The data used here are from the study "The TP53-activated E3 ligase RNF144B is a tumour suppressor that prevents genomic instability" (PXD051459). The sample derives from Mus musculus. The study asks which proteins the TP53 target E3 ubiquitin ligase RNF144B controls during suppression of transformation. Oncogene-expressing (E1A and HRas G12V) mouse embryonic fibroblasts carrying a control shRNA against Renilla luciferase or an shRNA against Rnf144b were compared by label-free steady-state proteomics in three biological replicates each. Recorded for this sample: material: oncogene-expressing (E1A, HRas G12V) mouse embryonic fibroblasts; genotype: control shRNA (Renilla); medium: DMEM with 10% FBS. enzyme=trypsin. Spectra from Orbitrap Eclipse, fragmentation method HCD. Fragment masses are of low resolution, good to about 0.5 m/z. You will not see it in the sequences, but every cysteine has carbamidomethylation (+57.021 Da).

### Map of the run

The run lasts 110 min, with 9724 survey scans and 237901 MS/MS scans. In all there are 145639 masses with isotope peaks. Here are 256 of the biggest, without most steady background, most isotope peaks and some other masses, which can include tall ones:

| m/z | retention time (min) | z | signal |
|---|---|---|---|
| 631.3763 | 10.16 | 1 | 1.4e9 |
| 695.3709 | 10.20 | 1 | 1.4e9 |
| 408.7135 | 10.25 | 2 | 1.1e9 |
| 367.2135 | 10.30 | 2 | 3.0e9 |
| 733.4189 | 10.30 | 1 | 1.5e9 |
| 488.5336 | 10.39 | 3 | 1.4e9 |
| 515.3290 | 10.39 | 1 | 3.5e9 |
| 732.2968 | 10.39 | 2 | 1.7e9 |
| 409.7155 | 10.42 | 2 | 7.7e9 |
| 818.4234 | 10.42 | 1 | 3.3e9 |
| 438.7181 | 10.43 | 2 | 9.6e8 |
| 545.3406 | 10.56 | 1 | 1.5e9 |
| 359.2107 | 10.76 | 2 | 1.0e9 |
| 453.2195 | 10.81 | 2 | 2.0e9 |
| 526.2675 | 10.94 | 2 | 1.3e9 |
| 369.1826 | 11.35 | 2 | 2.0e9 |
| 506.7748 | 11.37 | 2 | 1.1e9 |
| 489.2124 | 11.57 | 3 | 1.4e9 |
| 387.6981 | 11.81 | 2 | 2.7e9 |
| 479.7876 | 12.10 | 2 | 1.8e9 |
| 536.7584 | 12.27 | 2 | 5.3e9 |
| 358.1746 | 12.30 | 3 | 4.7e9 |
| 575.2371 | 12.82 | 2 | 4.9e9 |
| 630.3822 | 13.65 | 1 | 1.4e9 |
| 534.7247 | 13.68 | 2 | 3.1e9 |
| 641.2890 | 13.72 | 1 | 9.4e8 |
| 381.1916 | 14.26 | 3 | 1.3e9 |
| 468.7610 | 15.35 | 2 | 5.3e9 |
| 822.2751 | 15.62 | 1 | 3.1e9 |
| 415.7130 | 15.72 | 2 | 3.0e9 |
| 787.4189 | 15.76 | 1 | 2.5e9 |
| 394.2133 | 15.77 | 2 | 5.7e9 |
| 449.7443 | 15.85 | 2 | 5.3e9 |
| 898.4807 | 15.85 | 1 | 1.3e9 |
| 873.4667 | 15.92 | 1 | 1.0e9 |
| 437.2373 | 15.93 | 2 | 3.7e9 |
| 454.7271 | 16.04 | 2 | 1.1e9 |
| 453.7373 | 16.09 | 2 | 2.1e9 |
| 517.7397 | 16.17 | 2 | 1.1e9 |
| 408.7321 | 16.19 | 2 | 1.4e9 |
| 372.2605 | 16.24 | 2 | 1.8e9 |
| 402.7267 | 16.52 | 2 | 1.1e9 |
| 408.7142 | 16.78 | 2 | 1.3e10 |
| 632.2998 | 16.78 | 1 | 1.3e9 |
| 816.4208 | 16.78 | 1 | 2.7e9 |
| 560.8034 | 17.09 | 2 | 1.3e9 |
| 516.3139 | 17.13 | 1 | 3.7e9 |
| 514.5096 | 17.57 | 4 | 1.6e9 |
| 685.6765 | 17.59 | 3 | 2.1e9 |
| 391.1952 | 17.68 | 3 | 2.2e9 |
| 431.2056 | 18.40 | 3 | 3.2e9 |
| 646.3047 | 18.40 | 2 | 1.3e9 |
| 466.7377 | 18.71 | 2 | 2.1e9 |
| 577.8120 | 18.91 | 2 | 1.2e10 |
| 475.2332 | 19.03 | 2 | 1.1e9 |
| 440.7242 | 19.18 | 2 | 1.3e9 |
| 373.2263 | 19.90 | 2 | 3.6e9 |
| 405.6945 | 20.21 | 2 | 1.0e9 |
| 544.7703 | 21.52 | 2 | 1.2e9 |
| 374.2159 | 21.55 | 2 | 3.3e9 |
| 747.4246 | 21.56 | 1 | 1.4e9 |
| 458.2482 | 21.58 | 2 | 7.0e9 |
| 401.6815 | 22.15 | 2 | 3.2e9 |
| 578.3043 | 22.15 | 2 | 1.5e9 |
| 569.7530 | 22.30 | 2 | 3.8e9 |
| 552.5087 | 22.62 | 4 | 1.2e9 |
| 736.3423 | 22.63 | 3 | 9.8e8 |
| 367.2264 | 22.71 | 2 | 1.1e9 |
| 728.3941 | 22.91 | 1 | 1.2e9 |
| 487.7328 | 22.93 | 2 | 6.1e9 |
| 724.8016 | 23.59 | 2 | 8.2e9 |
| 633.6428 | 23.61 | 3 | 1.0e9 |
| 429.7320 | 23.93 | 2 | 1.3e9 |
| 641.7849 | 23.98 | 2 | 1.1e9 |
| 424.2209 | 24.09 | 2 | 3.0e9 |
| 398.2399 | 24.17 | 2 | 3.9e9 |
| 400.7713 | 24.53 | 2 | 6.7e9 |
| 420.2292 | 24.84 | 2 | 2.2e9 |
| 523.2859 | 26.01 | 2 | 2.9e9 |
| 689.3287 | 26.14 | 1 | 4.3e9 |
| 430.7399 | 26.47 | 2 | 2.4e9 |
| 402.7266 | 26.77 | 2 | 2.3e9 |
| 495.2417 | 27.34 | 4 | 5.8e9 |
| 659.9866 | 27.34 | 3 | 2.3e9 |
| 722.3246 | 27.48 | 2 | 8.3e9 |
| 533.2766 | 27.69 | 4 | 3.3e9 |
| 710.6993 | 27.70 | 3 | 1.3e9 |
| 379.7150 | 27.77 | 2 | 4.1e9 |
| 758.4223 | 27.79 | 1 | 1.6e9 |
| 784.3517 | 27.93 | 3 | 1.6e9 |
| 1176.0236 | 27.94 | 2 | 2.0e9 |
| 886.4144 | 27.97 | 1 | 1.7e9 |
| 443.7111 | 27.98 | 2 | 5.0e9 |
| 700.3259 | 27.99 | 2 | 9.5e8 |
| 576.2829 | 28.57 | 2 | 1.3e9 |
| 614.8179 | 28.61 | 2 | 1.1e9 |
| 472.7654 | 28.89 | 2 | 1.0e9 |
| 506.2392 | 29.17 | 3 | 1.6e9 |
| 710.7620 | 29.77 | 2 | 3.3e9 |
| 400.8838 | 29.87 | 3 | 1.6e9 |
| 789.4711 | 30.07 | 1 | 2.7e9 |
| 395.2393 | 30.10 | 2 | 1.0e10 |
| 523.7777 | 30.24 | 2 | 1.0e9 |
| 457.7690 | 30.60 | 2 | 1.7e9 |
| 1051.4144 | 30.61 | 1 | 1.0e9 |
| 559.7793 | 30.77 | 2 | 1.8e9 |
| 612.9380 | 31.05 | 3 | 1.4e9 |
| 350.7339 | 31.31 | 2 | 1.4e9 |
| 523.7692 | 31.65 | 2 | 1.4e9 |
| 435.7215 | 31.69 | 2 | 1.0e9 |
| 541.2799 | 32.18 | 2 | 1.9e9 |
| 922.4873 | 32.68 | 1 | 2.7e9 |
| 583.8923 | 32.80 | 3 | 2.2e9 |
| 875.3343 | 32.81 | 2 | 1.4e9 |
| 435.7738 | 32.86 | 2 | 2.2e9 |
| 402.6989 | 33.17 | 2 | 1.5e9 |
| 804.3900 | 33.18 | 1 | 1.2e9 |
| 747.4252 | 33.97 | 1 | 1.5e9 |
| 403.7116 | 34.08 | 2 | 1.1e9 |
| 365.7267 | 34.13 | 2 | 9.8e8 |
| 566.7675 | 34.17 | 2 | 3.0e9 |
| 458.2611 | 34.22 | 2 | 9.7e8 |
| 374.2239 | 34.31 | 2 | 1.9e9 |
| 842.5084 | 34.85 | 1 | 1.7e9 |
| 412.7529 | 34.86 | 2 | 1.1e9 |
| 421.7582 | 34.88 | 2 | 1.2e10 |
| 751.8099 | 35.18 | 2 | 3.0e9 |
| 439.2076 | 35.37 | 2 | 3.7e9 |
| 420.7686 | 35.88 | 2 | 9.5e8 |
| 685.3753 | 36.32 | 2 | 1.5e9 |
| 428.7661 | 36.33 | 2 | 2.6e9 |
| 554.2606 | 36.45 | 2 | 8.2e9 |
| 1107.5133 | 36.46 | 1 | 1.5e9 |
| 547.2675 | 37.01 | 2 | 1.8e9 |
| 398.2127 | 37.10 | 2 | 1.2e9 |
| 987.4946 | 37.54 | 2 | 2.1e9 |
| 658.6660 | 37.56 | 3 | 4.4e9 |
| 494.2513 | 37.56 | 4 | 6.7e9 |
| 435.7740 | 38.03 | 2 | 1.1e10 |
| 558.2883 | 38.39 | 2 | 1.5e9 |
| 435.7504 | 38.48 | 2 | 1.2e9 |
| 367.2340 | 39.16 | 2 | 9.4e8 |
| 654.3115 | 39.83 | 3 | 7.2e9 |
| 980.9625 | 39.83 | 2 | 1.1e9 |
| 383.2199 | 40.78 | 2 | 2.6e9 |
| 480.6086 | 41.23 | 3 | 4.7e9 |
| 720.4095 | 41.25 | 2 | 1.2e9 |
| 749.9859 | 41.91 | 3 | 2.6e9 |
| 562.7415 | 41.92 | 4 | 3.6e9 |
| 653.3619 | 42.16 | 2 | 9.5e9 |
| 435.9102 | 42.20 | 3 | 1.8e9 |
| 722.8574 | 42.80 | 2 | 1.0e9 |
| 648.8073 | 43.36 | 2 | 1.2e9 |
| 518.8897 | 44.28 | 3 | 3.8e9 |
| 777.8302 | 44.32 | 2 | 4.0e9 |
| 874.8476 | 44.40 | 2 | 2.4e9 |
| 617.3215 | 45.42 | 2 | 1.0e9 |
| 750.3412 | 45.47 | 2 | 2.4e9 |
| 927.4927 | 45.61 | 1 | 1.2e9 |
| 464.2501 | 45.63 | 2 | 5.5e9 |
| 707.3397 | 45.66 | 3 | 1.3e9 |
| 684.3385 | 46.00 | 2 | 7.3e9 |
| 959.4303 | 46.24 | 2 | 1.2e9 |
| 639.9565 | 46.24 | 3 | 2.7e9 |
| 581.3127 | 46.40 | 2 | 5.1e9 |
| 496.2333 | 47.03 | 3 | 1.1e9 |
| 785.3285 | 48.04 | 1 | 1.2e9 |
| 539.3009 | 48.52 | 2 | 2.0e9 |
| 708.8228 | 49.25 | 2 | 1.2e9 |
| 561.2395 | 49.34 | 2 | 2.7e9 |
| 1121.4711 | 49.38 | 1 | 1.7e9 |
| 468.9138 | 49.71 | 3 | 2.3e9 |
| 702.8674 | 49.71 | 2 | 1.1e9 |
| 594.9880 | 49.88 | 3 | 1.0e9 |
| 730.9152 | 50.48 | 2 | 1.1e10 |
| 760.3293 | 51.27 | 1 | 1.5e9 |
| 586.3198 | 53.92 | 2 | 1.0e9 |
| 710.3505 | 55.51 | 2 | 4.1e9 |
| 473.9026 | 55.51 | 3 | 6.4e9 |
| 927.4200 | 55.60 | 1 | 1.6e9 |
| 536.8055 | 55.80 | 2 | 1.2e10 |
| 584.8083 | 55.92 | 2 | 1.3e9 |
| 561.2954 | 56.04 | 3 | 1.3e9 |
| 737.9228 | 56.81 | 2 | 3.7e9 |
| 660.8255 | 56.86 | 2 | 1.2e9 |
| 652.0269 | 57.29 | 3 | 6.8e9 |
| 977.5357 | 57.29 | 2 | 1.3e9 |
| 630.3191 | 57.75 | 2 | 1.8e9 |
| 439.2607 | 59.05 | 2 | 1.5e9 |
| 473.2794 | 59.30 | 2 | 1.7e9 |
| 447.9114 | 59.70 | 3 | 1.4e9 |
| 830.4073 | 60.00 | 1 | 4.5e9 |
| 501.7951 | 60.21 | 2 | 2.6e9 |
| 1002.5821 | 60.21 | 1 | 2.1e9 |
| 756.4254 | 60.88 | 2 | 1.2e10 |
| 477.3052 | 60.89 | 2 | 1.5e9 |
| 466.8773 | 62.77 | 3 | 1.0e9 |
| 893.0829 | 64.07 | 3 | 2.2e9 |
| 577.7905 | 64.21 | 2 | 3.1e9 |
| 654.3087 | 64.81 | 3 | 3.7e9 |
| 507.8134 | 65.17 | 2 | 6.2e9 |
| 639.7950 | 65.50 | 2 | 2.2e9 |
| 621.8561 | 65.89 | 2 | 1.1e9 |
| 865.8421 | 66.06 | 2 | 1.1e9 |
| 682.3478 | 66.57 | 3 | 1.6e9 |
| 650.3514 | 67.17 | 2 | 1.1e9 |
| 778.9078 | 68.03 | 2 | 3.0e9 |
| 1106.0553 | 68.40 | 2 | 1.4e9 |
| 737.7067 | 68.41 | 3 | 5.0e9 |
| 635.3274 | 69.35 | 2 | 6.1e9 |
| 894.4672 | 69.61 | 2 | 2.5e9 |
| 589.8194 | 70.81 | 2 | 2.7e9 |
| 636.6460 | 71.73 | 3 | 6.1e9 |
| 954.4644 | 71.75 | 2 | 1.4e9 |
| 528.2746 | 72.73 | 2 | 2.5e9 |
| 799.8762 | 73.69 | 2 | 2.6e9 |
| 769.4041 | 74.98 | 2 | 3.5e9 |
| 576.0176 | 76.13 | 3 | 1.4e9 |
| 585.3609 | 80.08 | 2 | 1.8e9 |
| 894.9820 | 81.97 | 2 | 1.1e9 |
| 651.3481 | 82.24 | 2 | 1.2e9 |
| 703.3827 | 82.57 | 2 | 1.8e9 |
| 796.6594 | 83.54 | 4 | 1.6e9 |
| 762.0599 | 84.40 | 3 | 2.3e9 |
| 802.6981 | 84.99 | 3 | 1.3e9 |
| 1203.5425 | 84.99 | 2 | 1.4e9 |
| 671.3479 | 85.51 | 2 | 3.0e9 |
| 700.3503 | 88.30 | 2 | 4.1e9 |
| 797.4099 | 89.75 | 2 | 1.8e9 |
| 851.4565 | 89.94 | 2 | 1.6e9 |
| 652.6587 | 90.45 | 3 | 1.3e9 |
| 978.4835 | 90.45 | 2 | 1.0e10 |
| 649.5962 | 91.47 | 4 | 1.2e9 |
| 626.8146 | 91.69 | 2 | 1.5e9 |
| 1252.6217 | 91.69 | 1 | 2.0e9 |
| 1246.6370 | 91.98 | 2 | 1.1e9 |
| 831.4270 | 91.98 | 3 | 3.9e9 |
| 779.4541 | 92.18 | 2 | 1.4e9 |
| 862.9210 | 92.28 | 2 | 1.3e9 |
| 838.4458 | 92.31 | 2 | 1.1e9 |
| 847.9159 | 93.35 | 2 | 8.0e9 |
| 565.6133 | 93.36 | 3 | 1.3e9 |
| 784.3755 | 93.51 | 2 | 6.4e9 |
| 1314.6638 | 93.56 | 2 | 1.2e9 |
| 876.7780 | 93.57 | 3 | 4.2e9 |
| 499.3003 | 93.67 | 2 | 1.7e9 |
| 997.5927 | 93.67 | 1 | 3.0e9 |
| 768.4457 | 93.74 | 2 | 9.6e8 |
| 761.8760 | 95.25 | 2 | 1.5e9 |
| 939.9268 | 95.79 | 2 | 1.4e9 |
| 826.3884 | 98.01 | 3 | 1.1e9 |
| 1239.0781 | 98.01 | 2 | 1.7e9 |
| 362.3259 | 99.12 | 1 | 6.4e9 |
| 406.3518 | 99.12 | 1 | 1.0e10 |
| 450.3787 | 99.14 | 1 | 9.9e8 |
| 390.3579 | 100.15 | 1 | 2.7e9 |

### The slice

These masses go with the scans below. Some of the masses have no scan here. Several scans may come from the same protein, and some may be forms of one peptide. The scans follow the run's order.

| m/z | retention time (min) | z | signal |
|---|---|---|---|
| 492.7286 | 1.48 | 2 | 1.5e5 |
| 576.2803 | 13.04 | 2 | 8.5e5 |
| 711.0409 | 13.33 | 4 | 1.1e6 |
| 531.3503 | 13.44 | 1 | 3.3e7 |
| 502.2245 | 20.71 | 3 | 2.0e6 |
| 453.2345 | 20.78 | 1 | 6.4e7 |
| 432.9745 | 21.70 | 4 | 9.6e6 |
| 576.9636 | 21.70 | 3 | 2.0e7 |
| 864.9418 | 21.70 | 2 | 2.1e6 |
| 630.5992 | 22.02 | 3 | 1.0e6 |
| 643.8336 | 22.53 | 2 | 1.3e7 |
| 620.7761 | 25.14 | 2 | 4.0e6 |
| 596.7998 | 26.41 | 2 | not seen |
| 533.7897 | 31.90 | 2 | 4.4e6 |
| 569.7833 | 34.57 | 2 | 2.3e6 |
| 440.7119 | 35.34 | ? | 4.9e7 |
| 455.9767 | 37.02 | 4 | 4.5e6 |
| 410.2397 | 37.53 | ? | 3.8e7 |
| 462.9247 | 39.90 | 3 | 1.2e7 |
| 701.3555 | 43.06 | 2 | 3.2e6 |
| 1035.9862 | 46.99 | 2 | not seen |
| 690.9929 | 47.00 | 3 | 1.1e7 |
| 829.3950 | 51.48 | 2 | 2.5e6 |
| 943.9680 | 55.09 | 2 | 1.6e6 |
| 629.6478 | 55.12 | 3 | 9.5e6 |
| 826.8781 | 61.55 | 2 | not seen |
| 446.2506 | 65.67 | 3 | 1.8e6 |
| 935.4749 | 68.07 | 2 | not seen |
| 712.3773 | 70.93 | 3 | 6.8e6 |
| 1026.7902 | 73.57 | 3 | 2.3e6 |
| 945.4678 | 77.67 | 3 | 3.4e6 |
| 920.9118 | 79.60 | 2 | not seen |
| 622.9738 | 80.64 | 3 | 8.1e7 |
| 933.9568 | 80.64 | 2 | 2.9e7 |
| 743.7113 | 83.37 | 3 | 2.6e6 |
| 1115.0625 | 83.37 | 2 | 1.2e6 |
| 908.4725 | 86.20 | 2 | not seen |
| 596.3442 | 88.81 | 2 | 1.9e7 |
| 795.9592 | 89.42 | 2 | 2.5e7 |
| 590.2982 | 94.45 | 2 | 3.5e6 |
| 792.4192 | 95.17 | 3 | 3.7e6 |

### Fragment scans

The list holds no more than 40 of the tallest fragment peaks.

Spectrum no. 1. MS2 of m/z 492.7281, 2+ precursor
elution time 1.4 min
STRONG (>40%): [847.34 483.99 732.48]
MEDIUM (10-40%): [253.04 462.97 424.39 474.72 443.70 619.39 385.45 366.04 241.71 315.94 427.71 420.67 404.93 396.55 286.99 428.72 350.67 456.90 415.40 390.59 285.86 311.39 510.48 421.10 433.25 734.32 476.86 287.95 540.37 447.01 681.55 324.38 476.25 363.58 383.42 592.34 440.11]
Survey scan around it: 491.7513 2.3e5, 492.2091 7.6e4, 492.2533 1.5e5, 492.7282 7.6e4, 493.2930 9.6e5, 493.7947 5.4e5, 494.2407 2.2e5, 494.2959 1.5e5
Ranked matches:
  HDLNNSER | 95%
Peak assignments:
ion	m/z
b2+	253.04
y2-NH3+	286.99
b3+	366.04
y7++	424.39
precursor-H2O++	483.99
y5+	619.39
y6+	732.48
y7+	847.34

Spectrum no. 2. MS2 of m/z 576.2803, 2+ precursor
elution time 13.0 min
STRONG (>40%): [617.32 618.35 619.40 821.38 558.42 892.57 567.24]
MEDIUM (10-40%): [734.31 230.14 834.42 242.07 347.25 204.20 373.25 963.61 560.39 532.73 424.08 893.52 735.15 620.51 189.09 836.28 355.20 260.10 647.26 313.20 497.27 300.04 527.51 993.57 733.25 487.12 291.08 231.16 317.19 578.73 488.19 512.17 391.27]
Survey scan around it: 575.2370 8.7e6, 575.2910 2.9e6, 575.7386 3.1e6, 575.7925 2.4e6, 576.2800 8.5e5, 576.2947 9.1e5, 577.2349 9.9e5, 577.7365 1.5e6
Ranked matches:
  GTTASSSGDALGK | 99%
Peak assignments:
ion	m/z
y2+	204.20
b3-H2O+	242.07
b3+	260.10
b4-H2O+	313.20
y3+	317.19
b6-H2O+	487.12
y11++	497.27
y6+	560.39
precursor-H2O++	567.24
y7+	647.26
y8+	734.31
y8+ isotope	735.15
y9+	821.38
y10+	892.57
y10+ isotope	893.52
y11+	993.57

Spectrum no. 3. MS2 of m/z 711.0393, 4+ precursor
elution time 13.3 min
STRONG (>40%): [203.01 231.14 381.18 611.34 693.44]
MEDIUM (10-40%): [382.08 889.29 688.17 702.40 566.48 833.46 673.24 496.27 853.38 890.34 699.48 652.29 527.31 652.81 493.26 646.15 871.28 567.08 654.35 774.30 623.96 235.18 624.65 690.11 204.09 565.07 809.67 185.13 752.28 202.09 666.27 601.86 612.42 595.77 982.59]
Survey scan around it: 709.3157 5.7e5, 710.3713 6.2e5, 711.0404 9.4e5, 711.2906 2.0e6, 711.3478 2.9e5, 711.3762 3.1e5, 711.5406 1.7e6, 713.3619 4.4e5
Ranked matches:
  TENAGDQHGGGGGGGSGAAGGGGGEN[+0.9840]YDDPHK | 85%
Peak assignments:
ion	m/z
a2+	203.01
b2+	231.14
y3+	381.18
y4+	496.27
y5+	611.34
y5+ isotope	612.42
y12++	623.96
y13++	652.29
y16++ or y26+++	752.28
y6+	774.30
y28+++	809.67
b8+	853.38
y30+++ or y7-H2O+	871.28
y7+	889.29

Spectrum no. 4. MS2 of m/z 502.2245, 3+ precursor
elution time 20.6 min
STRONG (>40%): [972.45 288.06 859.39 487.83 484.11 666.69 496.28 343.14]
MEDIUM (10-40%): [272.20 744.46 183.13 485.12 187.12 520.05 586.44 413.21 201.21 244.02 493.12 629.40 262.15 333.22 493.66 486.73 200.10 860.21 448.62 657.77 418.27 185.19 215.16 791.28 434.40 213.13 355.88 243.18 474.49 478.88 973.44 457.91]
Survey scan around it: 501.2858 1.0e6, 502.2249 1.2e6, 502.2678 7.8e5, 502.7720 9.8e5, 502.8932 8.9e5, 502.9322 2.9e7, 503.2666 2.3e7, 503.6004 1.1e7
Ranked matches:
  TACTVLDDSEHEK | 99%
Peak assignments:
ion	m/z
b3+	333.22
y3+	413.21
y8++	486.73
precursor-H2O+++	496.28
y5+	629.40
y11++	666.69
y6+	744.46
y7+	859.39
y7+ isotope	860.21
y8+	972.45
y8+ isotope	973.44

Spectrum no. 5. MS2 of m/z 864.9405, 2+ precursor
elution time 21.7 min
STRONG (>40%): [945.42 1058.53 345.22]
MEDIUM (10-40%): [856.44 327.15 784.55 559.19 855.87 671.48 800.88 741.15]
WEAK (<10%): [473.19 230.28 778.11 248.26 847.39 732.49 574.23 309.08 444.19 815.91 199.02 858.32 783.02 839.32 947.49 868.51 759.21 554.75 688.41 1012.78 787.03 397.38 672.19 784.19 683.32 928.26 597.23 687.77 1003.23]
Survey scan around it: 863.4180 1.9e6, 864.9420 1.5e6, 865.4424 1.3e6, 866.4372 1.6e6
Ranked matches:
  RSAEDEAADLPTKPTK | 99%
Peak assignments:
ion	m/z
y2-H2O+	230.28
y2+	248.26
y3-H2O+	327.15
y3+	345.22
b4+	444.19
y4+	473.19
b5+	559.19
y5+	574.23
y6+	671.48
b6+	688.41
b7-H2O+	741.15
b7+	759.21
y7+	784.55
y15++	787.03
precursor-H2O++	856.44
b9-NH3+	928.26
b9+	945.42
b10+	1058.53

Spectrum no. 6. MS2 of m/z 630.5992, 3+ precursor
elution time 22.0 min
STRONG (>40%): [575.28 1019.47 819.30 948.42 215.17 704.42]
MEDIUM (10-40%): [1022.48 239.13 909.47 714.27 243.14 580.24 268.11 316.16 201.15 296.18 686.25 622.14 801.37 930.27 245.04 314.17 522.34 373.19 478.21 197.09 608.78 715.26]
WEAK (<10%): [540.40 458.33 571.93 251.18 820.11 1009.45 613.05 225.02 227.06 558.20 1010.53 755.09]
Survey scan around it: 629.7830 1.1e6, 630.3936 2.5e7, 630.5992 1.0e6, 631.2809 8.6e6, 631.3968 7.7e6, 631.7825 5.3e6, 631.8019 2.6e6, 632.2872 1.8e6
Ranked matches:
  RGEDIDCDQSPEDPEK | 90%
Peak assignments:
ion	m/z
b2-NH3+	197.09
y3+	373.19
b4+	458.33
b6+	686.25
y6+	714.27
y6+ isotope	715.26
y7+	801.37

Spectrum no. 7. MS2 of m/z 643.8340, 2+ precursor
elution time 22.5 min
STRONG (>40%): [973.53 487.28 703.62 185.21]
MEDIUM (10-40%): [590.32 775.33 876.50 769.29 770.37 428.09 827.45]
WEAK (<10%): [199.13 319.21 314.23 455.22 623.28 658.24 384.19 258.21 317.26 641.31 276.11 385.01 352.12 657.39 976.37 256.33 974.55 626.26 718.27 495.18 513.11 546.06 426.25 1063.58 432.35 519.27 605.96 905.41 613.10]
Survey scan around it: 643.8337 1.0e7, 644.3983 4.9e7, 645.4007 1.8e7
Ranked matches:
  ALEPTGQSGEAVK | 99%
Peak assignments:
ion	m/z
b2+	185.21
b3+	314.23
y3+	317.26
y10++	487.28
y6+	590.32
y7+	718.27
y8+	775.33
y9+	876.50
y10+	973.53
y10+ isotope	974.55

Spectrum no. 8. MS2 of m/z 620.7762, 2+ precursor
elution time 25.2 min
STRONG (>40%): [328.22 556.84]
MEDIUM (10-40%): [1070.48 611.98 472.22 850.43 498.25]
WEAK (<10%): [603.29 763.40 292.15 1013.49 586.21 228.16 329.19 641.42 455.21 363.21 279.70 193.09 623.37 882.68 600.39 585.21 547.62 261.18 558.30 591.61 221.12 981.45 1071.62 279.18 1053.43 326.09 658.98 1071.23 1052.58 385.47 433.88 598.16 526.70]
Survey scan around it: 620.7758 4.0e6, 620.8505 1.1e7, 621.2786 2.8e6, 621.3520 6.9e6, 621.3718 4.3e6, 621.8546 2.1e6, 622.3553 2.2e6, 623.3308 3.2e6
Ranked matches:
  AVGYSCMPNNK | 99%
Peak assignments:
ion	m/z
b3+	228.16
y2+	261.18
a4+	363.21
y4-NH3+	455.21
y4+	472.22
y8-H2O++	498.25
y5-NH3+	586.21
y5+	603.29
precursor-H2O++	611.98
y6+	763.40
y7+	850.43
y8+	1013.49
y9+	1070.48

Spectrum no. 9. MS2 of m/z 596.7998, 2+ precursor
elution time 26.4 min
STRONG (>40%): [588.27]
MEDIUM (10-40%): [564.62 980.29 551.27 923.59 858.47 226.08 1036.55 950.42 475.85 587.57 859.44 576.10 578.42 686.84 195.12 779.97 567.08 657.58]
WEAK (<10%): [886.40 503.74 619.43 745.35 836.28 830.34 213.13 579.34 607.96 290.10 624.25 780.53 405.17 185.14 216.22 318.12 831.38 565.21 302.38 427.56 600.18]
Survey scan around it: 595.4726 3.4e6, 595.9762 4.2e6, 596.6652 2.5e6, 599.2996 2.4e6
Ranked matches:
  RLSMEQICR | 99%
Peak assignments:
ion	m/z
y2-NH3+	318.12
y4+	576.10
precursor-H2O++	588.27
b5-NH3+	600.18
b6+	745.35
y6+	836.28
b7+	858.47
b7+ isotope	859.44
y7+	923.59
y8+	1036.55

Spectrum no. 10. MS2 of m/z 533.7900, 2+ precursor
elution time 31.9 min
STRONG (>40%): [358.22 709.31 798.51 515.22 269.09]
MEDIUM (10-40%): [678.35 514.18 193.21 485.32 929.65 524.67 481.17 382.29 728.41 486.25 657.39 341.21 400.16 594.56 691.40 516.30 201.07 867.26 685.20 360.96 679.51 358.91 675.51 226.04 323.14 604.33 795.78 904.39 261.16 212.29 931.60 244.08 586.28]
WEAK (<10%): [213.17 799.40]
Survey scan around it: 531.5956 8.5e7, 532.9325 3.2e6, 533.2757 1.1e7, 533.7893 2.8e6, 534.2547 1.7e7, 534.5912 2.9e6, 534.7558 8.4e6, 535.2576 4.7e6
Ranked matches:
  HMLVLDPNK | 99%
Peak assignments:
ion	m/z
y2-NH3+	244.08
y2+	261.16
b2+	269.09
y3-NH3+	341.21
y3+	358.22
b3+	382.29
b4+	481.17
precursor-H2O++	524.67
y5+	586.28
y6+	685.20
b6-H2O+	691.40
b6+	709.31
y7+	798.51
y7+ isotope	799.40
y8+	929.65

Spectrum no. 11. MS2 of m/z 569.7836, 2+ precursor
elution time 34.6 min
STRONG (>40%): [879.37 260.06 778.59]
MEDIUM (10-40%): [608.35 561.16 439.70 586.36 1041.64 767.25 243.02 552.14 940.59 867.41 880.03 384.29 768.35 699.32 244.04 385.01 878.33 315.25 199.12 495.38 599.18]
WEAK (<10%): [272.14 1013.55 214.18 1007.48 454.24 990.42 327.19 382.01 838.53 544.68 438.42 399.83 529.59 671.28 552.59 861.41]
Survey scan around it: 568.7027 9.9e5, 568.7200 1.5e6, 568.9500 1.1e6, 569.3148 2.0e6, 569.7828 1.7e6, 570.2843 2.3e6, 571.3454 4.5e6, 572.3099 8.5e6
Ranked matches:
  MQTGLSCTLK | 99%
Peak assignments:
ion	m/z
b2-NH3+	243.02
b2+ or y2+	260.06
y9-H2O++	495.38
y5+	608.35
y7+	778.59
y8+ or b8+	879.37
y9-NH3+	990.42
y9+	1007.48

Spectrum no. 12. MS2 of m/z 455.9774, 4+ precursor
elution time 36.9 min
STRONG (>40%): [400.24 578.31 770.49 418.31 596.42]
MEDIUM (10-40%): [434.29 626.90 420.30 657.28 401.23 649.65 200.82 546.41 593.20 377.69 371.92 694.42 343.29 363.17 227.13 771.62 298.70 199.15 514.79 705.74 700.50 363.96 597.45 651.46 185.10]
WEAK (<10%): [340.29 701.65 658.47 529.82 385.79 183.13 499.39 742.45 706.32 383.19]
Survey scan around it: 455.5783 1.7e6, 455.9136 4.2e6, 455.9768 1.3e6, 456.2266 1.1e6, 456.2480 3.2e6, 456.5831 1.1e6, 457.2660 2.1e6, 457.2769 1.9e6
Ranked matches:
  SPPELIGVHCTHGFNR | 99%
Peak assignments:
ion	m/z
b2+	185.10
y3-H2O+	418.31
y8++	514.79
y10++	593.20
b11++	596.42
y11++	649.65
b7+	694.42
y12++	705.74
y13++	770.49

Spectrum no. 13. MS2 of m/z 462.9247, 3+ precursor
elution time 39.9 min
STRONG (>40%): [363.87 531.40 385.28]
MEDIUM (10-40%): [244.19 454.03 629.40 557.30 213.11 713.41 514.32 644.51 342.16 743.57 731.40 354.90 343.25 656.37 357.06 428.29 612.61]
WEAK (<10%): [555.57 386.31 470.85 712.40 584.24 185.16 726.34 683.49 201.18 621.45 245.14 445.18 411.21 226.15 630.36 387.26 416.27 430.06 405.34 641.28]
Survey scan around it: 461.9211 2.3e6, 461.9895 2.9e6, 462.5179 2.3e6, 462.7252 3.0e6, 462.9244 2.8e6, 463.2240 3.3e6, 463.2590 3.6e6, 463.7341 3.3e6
Ranked matches:
  RGTTDLSVEALPK | 99%
Peak assignments:
ion	m/z
y2-H2O+	226.15
y2+	244.19
y3+ or b7-H2O++	357.06
y4-NH3+	411.21
b4+	416.27
y4+	428.29
b5-NH3+	514.32
b5+	531.40
y5+	557.30
b6+	644.51
y6+	656.37
b7-H2O+	713.41
b7+	731.40
y7+	743.57

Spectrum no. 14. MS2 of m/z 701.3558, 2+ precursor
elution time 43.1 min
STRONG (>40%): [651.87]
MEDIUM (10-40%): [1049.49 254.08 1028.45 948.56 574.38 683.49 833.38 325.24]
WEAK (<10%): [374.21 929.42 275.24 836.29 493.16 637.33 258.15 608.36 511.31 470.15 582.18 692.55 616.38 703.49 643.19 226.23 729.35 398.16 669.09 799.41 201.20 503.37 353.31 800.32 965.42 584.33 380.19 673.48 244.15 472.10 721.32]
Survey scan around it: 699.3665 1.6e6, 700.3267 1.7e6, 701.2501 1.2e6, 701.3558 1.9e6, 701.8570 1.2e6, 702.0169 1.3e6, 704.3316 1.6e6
Ranked matches:
  VPGVTDCVAEVQK | 99%
Peak assignments:
ion	m/z
a3+	226.23
b3+	254.08
y2-NH3+	258.15
y2+	275.24
a4+	325.24
b4+	353.31
y3+	374.21
y4+	503.37
y5+	574.38
y12++	651.87
y6+	673.48
b7+	729.35
y7+	833.38
y8+	948.56
b10+	1028.45
y9+	1049.49

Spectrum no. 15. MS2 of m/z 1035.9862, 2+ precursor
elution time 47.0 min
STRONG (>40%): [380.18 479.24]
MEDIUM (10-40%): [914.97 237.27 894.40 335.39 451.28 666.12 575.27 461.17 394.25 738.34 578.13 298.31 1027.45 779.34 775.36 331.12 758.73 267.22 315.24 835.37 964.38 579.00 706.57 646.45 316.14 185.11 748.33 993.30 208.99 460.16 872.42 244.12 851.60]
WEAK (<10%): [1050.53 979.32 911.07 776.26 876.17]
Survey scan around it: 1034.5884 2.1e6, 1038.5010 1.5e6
Ranked matches:
  LEHVVQEENVDISEDGMK | 99%
Peak assignments:
ion	m/z
y3+	335.39
b3+	380.18
a4+	451.28
b4-H2O+	461.17
b4+	479.24
b5+	578.13
y6+	666.12
b6+	706.57
y7+	779.34
b7+	835.37
y8+	894.40
y16++	914.97
b8+	964.38
y9+	993.30

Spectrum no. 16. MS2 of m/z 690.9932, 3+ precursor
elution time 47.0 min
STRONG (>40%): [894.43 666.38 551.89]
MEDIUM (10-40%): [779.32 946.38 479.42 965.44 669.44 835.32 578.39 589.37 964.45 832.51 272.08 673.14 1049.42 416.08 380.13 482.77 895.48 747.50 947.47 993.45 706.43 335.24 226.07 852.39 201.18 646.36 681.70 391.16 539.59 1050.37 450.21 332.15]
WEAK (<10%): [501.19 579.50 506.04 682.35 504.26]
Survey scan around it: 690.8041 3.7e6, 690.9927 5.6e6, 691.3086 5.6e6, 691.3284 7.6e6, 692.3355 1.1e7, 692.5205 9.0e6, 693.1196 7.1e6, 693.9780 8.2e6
The same neutral mass as scan 15, in a different charge state and at about the same time. Shared peaks include scan 15's b6+, b7+, b8+, y3+, y6+, y7+, y8+ and y9+.
Ranked matches:
  LEHVVQEENVDISEDGMK | 99%
Peak assignments:
ion	m/z
y3+	335.24
b3+	380.13
y4+	450.21
b4+	479.42
b8++	482.77
b5+	578.39
b5+ isotope	579.50
b10++	589.37
y6+	666.38
b6+	706.43
y7+	779.32
b7+	835.32
y8+	894.43
y8+ isotope	895.48
b8+	964.45
y9+	993.45

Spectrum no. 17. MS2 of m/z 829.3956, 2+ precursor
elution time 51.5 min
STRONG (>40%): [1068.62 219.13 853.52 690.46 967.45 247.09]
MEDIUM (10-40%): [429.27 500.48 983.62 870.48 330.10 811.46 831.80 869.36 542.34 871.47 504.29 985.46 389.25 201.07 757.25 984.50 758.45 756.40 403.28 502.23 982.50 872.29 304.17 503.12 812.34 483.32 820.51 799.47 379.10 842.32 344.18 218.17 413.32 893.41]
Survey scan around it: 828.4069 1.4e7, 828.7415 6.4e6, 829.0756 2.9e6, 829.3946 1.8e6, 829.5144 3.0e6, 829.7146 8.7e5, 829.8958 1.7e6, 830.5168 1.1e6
Ranked matches:
  FVGSQATNYGEDLTR | 99%
Peak assignments:
ion	m/z
a2+	219.13
b2+	247.09
b3+	304.17
y3+	389.25
b5-NH3+	502.23
y4+	504.29
y6+	690.46
precursor-H2O++	820.51
y7+	853.52
y8+	967.45
y9+	1068.62

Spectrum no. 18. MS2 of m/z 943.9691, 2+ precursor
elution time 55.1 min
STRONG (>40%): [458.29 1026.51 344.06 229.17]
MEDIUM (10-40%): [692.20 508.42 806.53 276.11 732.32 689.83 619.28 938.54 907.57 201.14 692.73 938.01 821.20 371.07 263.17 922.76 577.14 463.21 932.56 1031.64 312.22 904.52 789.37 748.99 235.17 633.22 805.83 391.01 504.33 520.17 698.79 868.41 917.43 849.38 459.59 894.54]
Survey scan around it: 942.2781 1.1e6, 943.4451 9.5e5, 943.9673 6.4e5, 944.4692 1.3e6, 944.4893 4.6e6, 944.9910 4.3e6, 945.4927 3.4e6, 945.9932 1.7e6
Ranked matches:
  VEDFQIEGYNPHPTIK | 99%
Peak assignments:
ion	m/z
a2+	201.14
b2+	229.17
b3+	344.06
y4+	458.29
a4+	463.21
b5+	619.28
y6+	692.20
y12++	698.79
b6+	732.32
y7-NH3+	789.37
y7+	806.53
y15++	894.54
y9+	1026.51

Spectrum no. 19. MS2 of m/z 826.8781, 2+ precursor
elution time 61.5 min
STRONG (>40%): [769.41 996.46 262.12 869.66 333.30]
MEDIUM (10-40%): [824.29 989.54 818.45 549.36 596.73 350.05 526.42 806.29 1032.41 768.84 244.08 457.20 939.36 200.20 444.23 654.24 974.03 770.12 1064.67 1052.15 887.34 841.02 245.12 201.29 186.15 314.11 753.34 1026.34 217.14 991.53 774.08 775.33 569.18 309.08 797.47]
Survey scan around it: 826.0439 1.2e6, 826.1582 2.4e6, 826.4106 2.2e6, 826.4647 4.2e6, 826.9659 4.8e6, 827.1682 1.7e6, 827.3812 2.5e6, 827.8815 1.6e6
Ranked matches:
  FNAQPVGDCDFNIR | 99%
Peak assignments:
ion	m/z
b2-H2O+	244.08
b2+	262.12
b3+	333.30
b4-NH3+	444.23
y4+	549.36
y10++	596.73
y13++	753.34
y6+	824.29
y7+	939.36
b9+	989.54
y8+	996.46

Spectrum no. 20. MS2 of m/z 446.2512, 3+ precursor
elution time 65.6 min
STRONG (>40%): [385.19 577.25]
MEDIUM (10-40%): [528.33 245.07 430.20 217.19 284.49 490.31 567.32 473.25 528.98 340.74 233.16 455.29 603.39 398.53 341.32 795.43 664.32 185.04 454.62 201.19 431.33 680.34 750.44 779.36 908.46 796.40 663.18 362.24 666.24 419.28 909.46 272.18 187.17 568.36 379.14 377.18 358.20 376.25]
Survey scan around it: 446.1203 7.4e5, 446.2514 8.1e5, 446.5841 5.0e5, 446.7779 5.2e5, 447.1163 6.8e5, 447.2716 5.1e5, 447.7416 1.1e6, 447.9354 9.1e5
Ranked matches:
  ALPFLDLHGTPR | 99%
Peak assignments:
ion	m/z
b2+	185.04
y3++	187.17
y2+	272.18
y6++	340.74
y10+++	385.19
y4+	430.20
y8++ or b8++	454.62
y9++	528.33
y5+	567.32
y5+ isotope	568.36
y10++	577.25
y6+	680.34
y7+	795.43
y8+	908.46

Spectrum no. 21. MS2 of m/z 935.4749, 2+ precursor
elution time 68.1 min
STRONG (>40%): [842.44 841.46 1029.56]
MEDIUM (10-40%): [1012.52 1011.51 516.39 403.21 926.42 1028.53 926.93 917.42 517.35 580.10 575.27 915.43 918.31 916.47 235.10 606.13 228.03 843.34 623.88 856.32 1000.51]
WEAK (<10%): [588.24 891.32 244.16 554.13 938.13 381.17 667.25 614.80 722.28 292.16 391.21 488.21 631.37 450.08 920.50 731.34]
Ranked matches:
  GTSYQSPHGIPIDLLDR isolated at M+1 | 30%
  GTSYQ[+0.9840]SPHGIPIDLLDR | 20%
Either deamidation, or the instrument picked a heavier isotope.
Peak assignments for the leading candidate:
ion	m/z
b3-H2O+	228.03
a4+	381.17
b4-H2O+	391.21
y3+	403.21
y4+	516.39
b6-H2O+	606.13
y5+	631.37
y13++	731.34
y7+	841.46
b9+	915.43
a10+	1000.51
y9+	1011.51
b10+	1028.53

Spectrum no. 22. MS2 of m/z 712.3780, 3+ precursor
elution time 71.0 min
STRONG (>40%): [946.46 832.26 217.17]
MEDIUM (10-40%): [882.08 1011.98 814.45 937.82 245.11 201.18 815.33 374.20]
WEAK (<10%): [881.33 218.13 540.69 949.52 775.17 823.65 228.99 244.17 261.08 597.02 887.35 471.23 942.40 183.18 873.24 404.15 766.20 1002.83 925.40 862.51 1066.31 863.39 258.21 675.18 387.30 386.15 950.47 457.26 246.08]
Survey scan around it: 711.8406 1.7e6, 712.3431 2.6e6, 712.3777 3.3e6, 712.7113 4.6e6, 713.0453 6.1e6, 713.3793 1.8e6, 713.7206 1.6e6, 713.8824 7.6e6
Ranked matches:
  LMEVNENILHQPSLLQEK | 99%
Peak assignments:
ion	m/z
a2+	217.17
b2+	245.11
y2-H2O+	258.21
b3+	374.20
y3-H2O+	386.15
y3+	404.15
y10++	597.02
y13++	775.17
y7+	814.45
y7+ isotope	815.33
y14++	832.26
y15++	881.33
y16-NH3++	937.82
y8+	942.40
y16++	946.46
y17++	1011.98

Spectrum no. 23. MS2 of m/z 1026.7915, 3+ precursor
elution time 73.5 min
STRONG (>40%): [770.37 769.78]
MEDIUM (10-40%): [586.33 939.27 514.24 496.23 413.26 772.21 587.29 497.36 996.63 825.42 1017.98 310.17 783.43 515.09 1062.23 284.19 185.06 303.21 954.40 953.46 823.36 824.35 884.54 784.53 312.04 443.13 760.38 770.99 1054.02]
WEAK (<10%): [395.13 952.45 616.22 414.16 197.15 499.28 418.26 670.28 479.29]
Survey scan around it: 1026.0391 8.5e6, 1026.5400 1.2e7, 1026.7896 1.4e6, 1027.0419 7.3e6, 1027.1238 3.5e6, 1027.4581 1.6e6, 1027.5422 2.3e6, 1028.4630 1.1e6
Ranked matches:
  MSAQENVPVMN[+0.9840]GVAGPDSEDYNPWADRK | 80%
  MSAQENVPVMNGVAGPDSEDYN[+0.9840]PWADRK | 5%
The fragments leave the site open.
Peak assignments for the leading candidate:
ion	m/z
y2+	303.21
y3+ or b4+	418.26
b7+	760.38
y6+	772.21
b16-H2O++	783.43
y14++	825.42
b18-H2O++	884.54
y17++	939.27
y26+++	954.40
y18++	996.63
y19++	1062.23

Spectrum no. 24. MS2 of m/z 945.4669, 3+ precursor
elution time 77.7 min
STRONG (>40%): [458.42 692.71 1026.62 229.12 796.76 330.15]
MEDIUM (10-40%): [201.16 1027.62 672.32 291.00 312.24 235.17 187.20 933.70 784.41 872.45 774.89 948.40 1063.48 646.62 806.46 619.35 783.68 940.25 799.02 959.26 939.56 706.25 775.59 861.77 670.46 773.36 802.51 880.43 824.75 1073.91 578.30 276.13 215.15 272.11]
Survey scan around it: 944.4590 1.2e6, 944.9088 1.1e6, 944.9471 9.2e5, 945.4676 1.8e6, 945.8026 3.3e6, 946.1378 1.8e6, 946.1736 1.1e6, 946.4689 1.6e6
Relative to scan 18, this peptide measures about 947.46 Da heavier. Shared peaks include that scan's b2+, y4+, y7+ and y9+.
Ranked matches:
  VETIDDFKVEDFQIEGYNPHPTIK | 90%
Peak assignments:
ion	m/z
a2+	201.16
b2+	229.12
b3-H2O+	312.24
b3+	330.15
y4+	458.42
y5-NH3+ or y10++	578.30
b11++	646.62
y17+++	672.32
y6+	692.71
b13-H2O++	774.89
b13++	783.68
b7-H2O+	802.51
y7+	806.46
b16++	933.70
precursor-H2O+++	939.56
b8+	948.40
y9+	1026.62
y9+ isotope	1027.62

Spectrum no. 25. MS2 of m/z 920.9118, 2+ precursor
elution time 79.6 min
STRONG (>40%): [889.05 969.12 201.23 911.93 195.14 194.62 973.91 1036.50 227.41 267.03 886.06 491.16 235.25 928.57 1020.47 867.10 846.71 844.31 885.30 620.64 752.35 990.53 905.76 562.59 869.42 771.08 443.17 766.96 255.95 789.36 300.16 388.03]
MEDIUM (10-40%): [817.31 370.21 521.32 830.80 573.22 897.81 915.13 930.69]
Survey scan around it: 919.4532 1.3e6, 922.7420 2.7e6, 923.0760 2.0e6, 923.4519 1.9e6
Ranked matches: unknown

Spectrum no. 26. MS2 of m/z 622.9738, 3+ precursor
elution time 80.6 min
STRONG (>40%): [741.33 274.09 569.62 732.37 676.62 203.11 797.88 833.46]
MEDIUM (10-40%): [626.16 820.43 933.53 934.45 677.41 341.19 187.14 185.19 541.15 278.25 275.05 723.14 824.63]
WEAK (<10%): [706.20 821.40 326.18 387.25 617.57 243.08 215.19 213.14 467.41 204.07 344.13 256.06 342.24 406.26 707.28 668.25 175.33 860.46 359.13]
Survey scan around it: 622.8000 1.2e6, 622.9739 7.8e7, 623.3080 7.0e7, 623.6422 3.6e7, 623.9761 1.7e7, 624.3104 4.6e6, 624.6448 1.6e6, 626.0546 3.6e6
Ranked matches:
  SDALETLGFLNHYQMK | 99%
Peak assignments:
ion	m/z
b2+	203.11
b3-H2O+	256.06
b3+	274.09
y2+	278.25
b4+	387.25
y3+	406.26
y7++	467.41
y8++	541.15
y9++	569.62
y10++	626.16
y11++	676.62
y12++	741.33
y13++	797.88
y6+	820.43
y6+ isotope	821.40
y7+	933.53

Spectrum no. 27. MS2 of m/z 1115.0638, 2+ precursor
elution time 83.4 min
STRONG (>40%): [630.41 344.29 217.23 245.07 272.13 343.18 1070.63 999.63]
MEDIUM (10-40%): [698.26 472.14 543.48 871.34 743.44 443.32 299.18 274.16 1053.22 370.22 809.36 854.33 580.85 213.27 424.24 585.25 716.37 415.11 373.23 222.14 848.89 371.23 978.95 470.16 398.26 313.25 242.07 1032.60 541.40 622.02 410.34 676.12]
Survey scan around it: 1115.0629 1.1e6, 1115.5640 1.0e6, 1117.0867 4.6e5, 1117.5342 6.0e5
Ranked matches:
  MLVVGSELQSDAQQLSAEAPR | 99%
Peak assignments:
ion	m/z
a2+	217.23
b2+	245.07
y2+	272.13
y3+	343.18
b3+	344.29
b4+	443.32
y4+	472.14
y5+	543.48
y6+	630.41
b7-H2O+	698.26
b7+	716.37
y7+	743.44
y8+	871.34
y9+	999.63
y10+	1070.63

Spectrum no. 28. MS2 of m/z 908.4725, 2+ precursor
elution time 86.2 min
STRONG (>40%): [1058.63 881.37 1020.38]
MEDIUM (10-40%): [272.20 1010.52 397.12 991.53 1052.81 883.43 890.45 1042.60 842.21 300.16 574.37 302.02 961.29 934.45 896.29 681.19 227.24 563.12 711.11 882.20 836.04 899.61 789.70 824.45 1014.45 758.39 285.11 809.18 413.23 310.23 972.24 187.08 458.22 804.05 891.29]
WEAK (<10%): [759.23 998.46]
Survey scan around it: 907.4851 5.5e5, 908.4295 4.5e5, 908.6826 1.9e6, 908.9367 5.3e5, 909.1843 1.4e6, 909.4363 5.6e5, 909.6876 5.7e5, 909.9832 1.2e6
Ranked matches:
  DGEALPIQPHQLSASPR | 90%
Peak assignments:
ion	m/z
y2+	272.20
b3+	302.02
y4-NH3+	413.23
a5+	458.22
y7+	758.39
b8+	824.45
precursor-H2O++	899.61
b10+	1058.63

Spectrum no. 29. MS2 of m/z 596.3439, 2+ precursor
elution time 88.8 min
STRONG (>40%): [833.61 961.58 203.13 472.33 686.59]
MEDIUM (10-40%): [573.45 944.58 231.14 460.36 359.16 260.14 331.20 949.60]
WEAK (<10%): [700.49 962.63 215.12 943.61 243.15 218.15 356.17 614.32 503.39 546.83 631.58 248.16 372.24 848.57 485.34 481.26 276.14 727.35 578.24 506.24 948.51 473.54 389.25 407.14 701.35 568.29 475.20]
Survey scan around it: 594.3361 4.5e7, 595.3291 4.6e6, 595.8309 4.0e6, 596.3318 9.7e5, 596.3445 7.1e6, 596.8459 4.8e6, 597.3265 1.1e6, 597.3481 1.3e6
Ranked matches:
  VMQFILELAK | 99%
Peak assignments:
ion	m/z
a2+	203.13
y2+	218.15
b2+	231.14
y3+ or a3+	331.20
b3+	359.16
y4+	460.36
y8-H2O++	472.33
y8++	481.26
b4+	506.24
y9++	546.83
y5+	573.45
y6+	686.59
y7+	833.61
y8-H2O+	943.61
y8-NH3+	944.58
y8+	961.58
y8+ isotope	962.63

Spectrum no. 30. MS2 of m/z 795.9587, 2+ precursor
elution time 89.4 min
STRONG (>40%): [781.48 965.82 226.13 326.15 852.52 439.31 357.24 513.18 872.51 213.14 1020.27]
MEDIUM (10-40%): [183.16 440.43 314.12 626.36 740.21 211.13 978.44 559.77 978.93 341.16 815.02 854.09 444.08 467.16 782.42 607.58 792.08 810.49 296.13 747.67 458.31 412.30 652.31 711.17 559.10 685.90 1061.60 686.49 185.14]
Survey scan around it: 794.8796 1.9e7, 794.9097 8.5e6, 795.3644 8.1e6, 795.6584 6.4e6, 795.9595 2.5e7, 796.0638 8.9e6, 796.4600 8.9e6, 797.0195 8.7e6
Ranked matches:
  PQDGDIIAPLITPLK | 99%
Peak assignments:
ion	m/z
b2+	226.13
b3+	341.16
y3+	357.24
y4+	458.31
b5+	513.18
b6+	626.36
y14++	747.67
y7+	781.48
y7+ isotope	782.42
b8+	810.49
y8+	852.52
y9+	965.82
y10-NH3+	1061.60

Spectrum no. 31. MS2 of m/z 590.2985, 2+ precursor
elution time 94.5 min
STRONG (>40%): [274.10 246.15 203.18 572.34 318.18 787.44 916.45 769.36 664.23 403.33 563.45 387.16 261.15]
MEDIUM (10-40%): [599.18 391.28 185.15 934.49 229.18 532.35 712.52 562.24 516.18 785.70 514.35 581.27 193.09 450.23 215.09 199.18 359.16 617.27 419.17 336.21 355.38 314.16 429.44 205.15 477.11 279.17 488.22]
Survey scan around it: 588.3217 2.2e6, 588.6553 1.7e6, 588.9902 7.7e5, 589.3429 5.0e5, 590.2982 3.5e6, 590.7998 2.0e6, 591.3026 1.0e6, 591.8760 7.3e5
Against scan 26, the neutral mass is about 687.32 Da lighter. Recurring here: scan 26's b2+, b3+ and b4+.
Ranked matches:
  SDALETLGFLN | 99%
Peak assignments:
ion	m/z
b2-H2O+	185.15
b2+	203.18
y2+ or a3+	246.15
b3+	274.10
a4+	359.16
b4+	387.16
y4+	450.23
a5+	488.22
b5+	516.18
y5+	563.45
precursor-H2O++	581.27
b6+	617.27
y6+	664.23
b8-H2O+	769.36
b8+	787.44
b9-H2O+	916.45
b9+	934.49

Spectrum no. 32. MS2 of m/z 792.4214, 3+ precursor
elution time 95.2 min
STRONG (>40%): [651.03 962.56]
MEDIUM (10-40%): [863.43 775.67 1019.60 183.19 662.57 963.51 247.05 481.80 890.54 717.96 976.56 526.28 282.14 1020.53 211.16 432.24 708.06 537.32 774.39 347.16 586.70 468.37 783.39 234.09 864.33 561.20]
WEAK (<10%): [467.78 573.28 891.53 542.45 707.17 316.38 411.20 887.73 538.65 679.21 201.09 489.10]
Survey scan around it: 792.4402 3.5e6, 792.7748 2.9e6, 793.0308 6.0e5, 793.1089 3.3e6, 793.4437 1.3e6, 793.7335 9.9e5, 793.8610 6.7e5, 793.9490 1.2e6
Ranked matches:
  LTLSYDLKTYLTNTPNATAFK | 50%
Peak assignments:
ion	m/z
y3++	183.19
y3-H2O+ or b6++	347.16
b8++	467.78
y5+	537.32
y6+	651.03
b12++	707.17
b15++	863.43

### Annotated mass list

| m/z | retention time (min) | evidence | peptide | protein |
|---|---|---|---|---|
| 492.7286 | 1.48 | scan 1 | HDLNNSER | Esf1 |
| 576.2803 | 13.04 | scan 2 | GTTASSSGDALGK | Tcf3 |
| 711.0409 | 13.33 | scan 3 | TENAGDQHGGGGGGGSGAAGGGGGEN[+0.9840]YDDPHK | Hnrnpl |
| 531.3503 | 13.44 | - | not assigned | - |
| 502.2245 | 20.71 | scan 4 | TACTVLDDSEHEK | Paat |
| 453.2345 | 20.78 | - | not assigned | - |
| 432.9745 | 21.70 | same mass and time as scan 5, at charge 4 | RSAEDEAADLPTKPTK | Pcnp |
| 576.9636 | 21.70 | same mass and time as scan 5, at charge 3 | RSAEDEAADLPTKPTK | Pcnp |
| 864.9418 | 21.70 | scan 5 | RSAEDEAADLPTKPTK | Pcnp |
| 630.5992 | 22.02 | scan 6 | RGEDIDCDQSPEDPEK | Bptf |
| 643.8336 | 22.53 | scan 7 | ALEPTGQSGEAVK | Nelfb |
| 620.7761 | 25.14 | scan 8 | AVGYSCMPNNK | Nup54 |
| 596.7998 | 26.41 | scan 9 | RLSMEQICR | Sik3 |
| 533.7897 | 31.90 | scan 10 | HMLVLDPNK | Sik3 |
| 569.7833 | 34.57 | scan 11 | MQTGLSCTLK | Nbn |
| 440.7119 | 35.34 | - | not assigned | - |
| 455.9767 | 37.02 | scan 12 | SPPELIGVHCTHGFNR | Rngtt |
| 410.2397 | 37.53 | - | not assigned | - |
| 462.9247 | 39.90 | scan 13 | RGTTDLSVEALPK | Esf1 |
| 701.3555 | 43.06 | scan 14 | VPGVTDCVAEVQK | Bptf |
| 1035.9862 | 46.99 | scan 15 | LEHVVQEENVDISEDGMK | Rfc5 |
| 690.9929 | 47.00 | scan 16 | LEHVVQEENVDISEDGMK | Rfc5 |
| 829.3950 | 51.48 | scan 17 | FVGSQATNYGEDLTR | Rcn3 |
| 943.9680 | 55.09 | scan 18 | VEDFQIEGYNPHPTIK | Tyms |
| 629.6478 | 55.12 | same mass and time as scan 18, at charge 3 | VEDFQIEGYNPHPTIK | Tyms |
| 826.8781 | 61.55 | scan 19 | FNAQPVGDCDFNIR | Rngtt |
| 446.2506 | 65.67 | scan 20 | ALPFLDLHGTPR | Nelfb |
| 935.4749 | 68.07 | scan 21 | GTSYQSPHGIPIDLLDR isolated at M+1 (only a guess) | Ruvbl2, if the peptide is right |
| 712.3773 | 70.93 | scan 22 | LMEVNENILHQPSLLQEK | Abitram |
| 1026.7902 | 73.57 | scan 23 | MSAQENVPVMN[+0.9840]GVAGPDSEDYNPWADRK (site uncertain) | Baiap2 |
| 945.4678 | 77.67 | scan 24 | VETIDDFKVEDFQIEGYNPHPTIK | Tyms |
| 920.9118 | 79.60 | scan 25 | not assigned | - |
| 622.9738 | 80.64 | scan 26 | SDALETLGFLNHYQMK | Hnrnpl |
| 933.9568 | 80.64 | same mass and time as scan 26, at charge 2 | SDALETLGFLNHYQMK | Hnrnpl |
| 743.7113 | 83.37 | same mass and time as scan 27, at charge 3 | MLVVGSELQSDAQQLSAEAPR | Tyms |
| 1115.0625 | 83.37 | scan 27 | MLVVGSELQSDAQQLSAEAPR | Tyms |
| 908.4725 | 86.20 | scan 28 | DGEALPIQPHQLSASPR | Katnip (or a close relative) |
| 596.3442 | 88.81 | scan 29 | VMQFILELAK | Cdc37 |
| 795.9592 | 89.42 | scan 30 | PQDGDIIAPLITPLK | Samhd1 |
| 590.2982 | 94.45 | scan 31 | SDALETLGFLN | Hnrnpl |
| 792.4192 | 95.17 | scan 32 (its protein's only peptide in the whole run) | LTLSYDLKTYLTNTPNATAFK (only a guess) | Nup210l, if the peptide is right (rests on one peptide) |

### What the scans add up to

- Scans 1 and 13: 2 peptides of ESF1 homolog (Esf1, Q3V1V3). These scans cover residues 131-138 and 172-184 of its 845 residues.
- Scans 3, 26 and 31: 3 peptides of Heterogeneous nuclear ribonucleoprotein L (Hnrnpl, Q8R081). These scans cover residues 63-94 and 550-565 of its 586 residues.
- Scans 6 and 14: 2 peptides of Bromodomain PHD finger transcription factor (Bptf, A2A654). These scans cover residues 451-463 and 576-591 of its 3036 residues.
- Scans 7 and 20: 2 peptides of Negative elongation factor B (Nelfb, Q8C4Y3). These scans cover residues 47-58 and 526-538 of its 580 residues.
- Scans 9 and 10: 2 peptides of Serine/threonine-protein kinase SIK3 (Sik3, Q6P4S6). These scans cover residues 296-313 of its 1369 residues.
- Scans 12 and 19: 2 peptides of mRNA-capping enzyme (Rngtt, O55236). These scans cover residues 117-132 and 367-380 of its 597 residues.
- Scans 18, 24 and 27: 3 peptides of Thymidylate synthase (Tyms, P07607). These scans cover residues 1-21 and 279-302 of its 307 residues.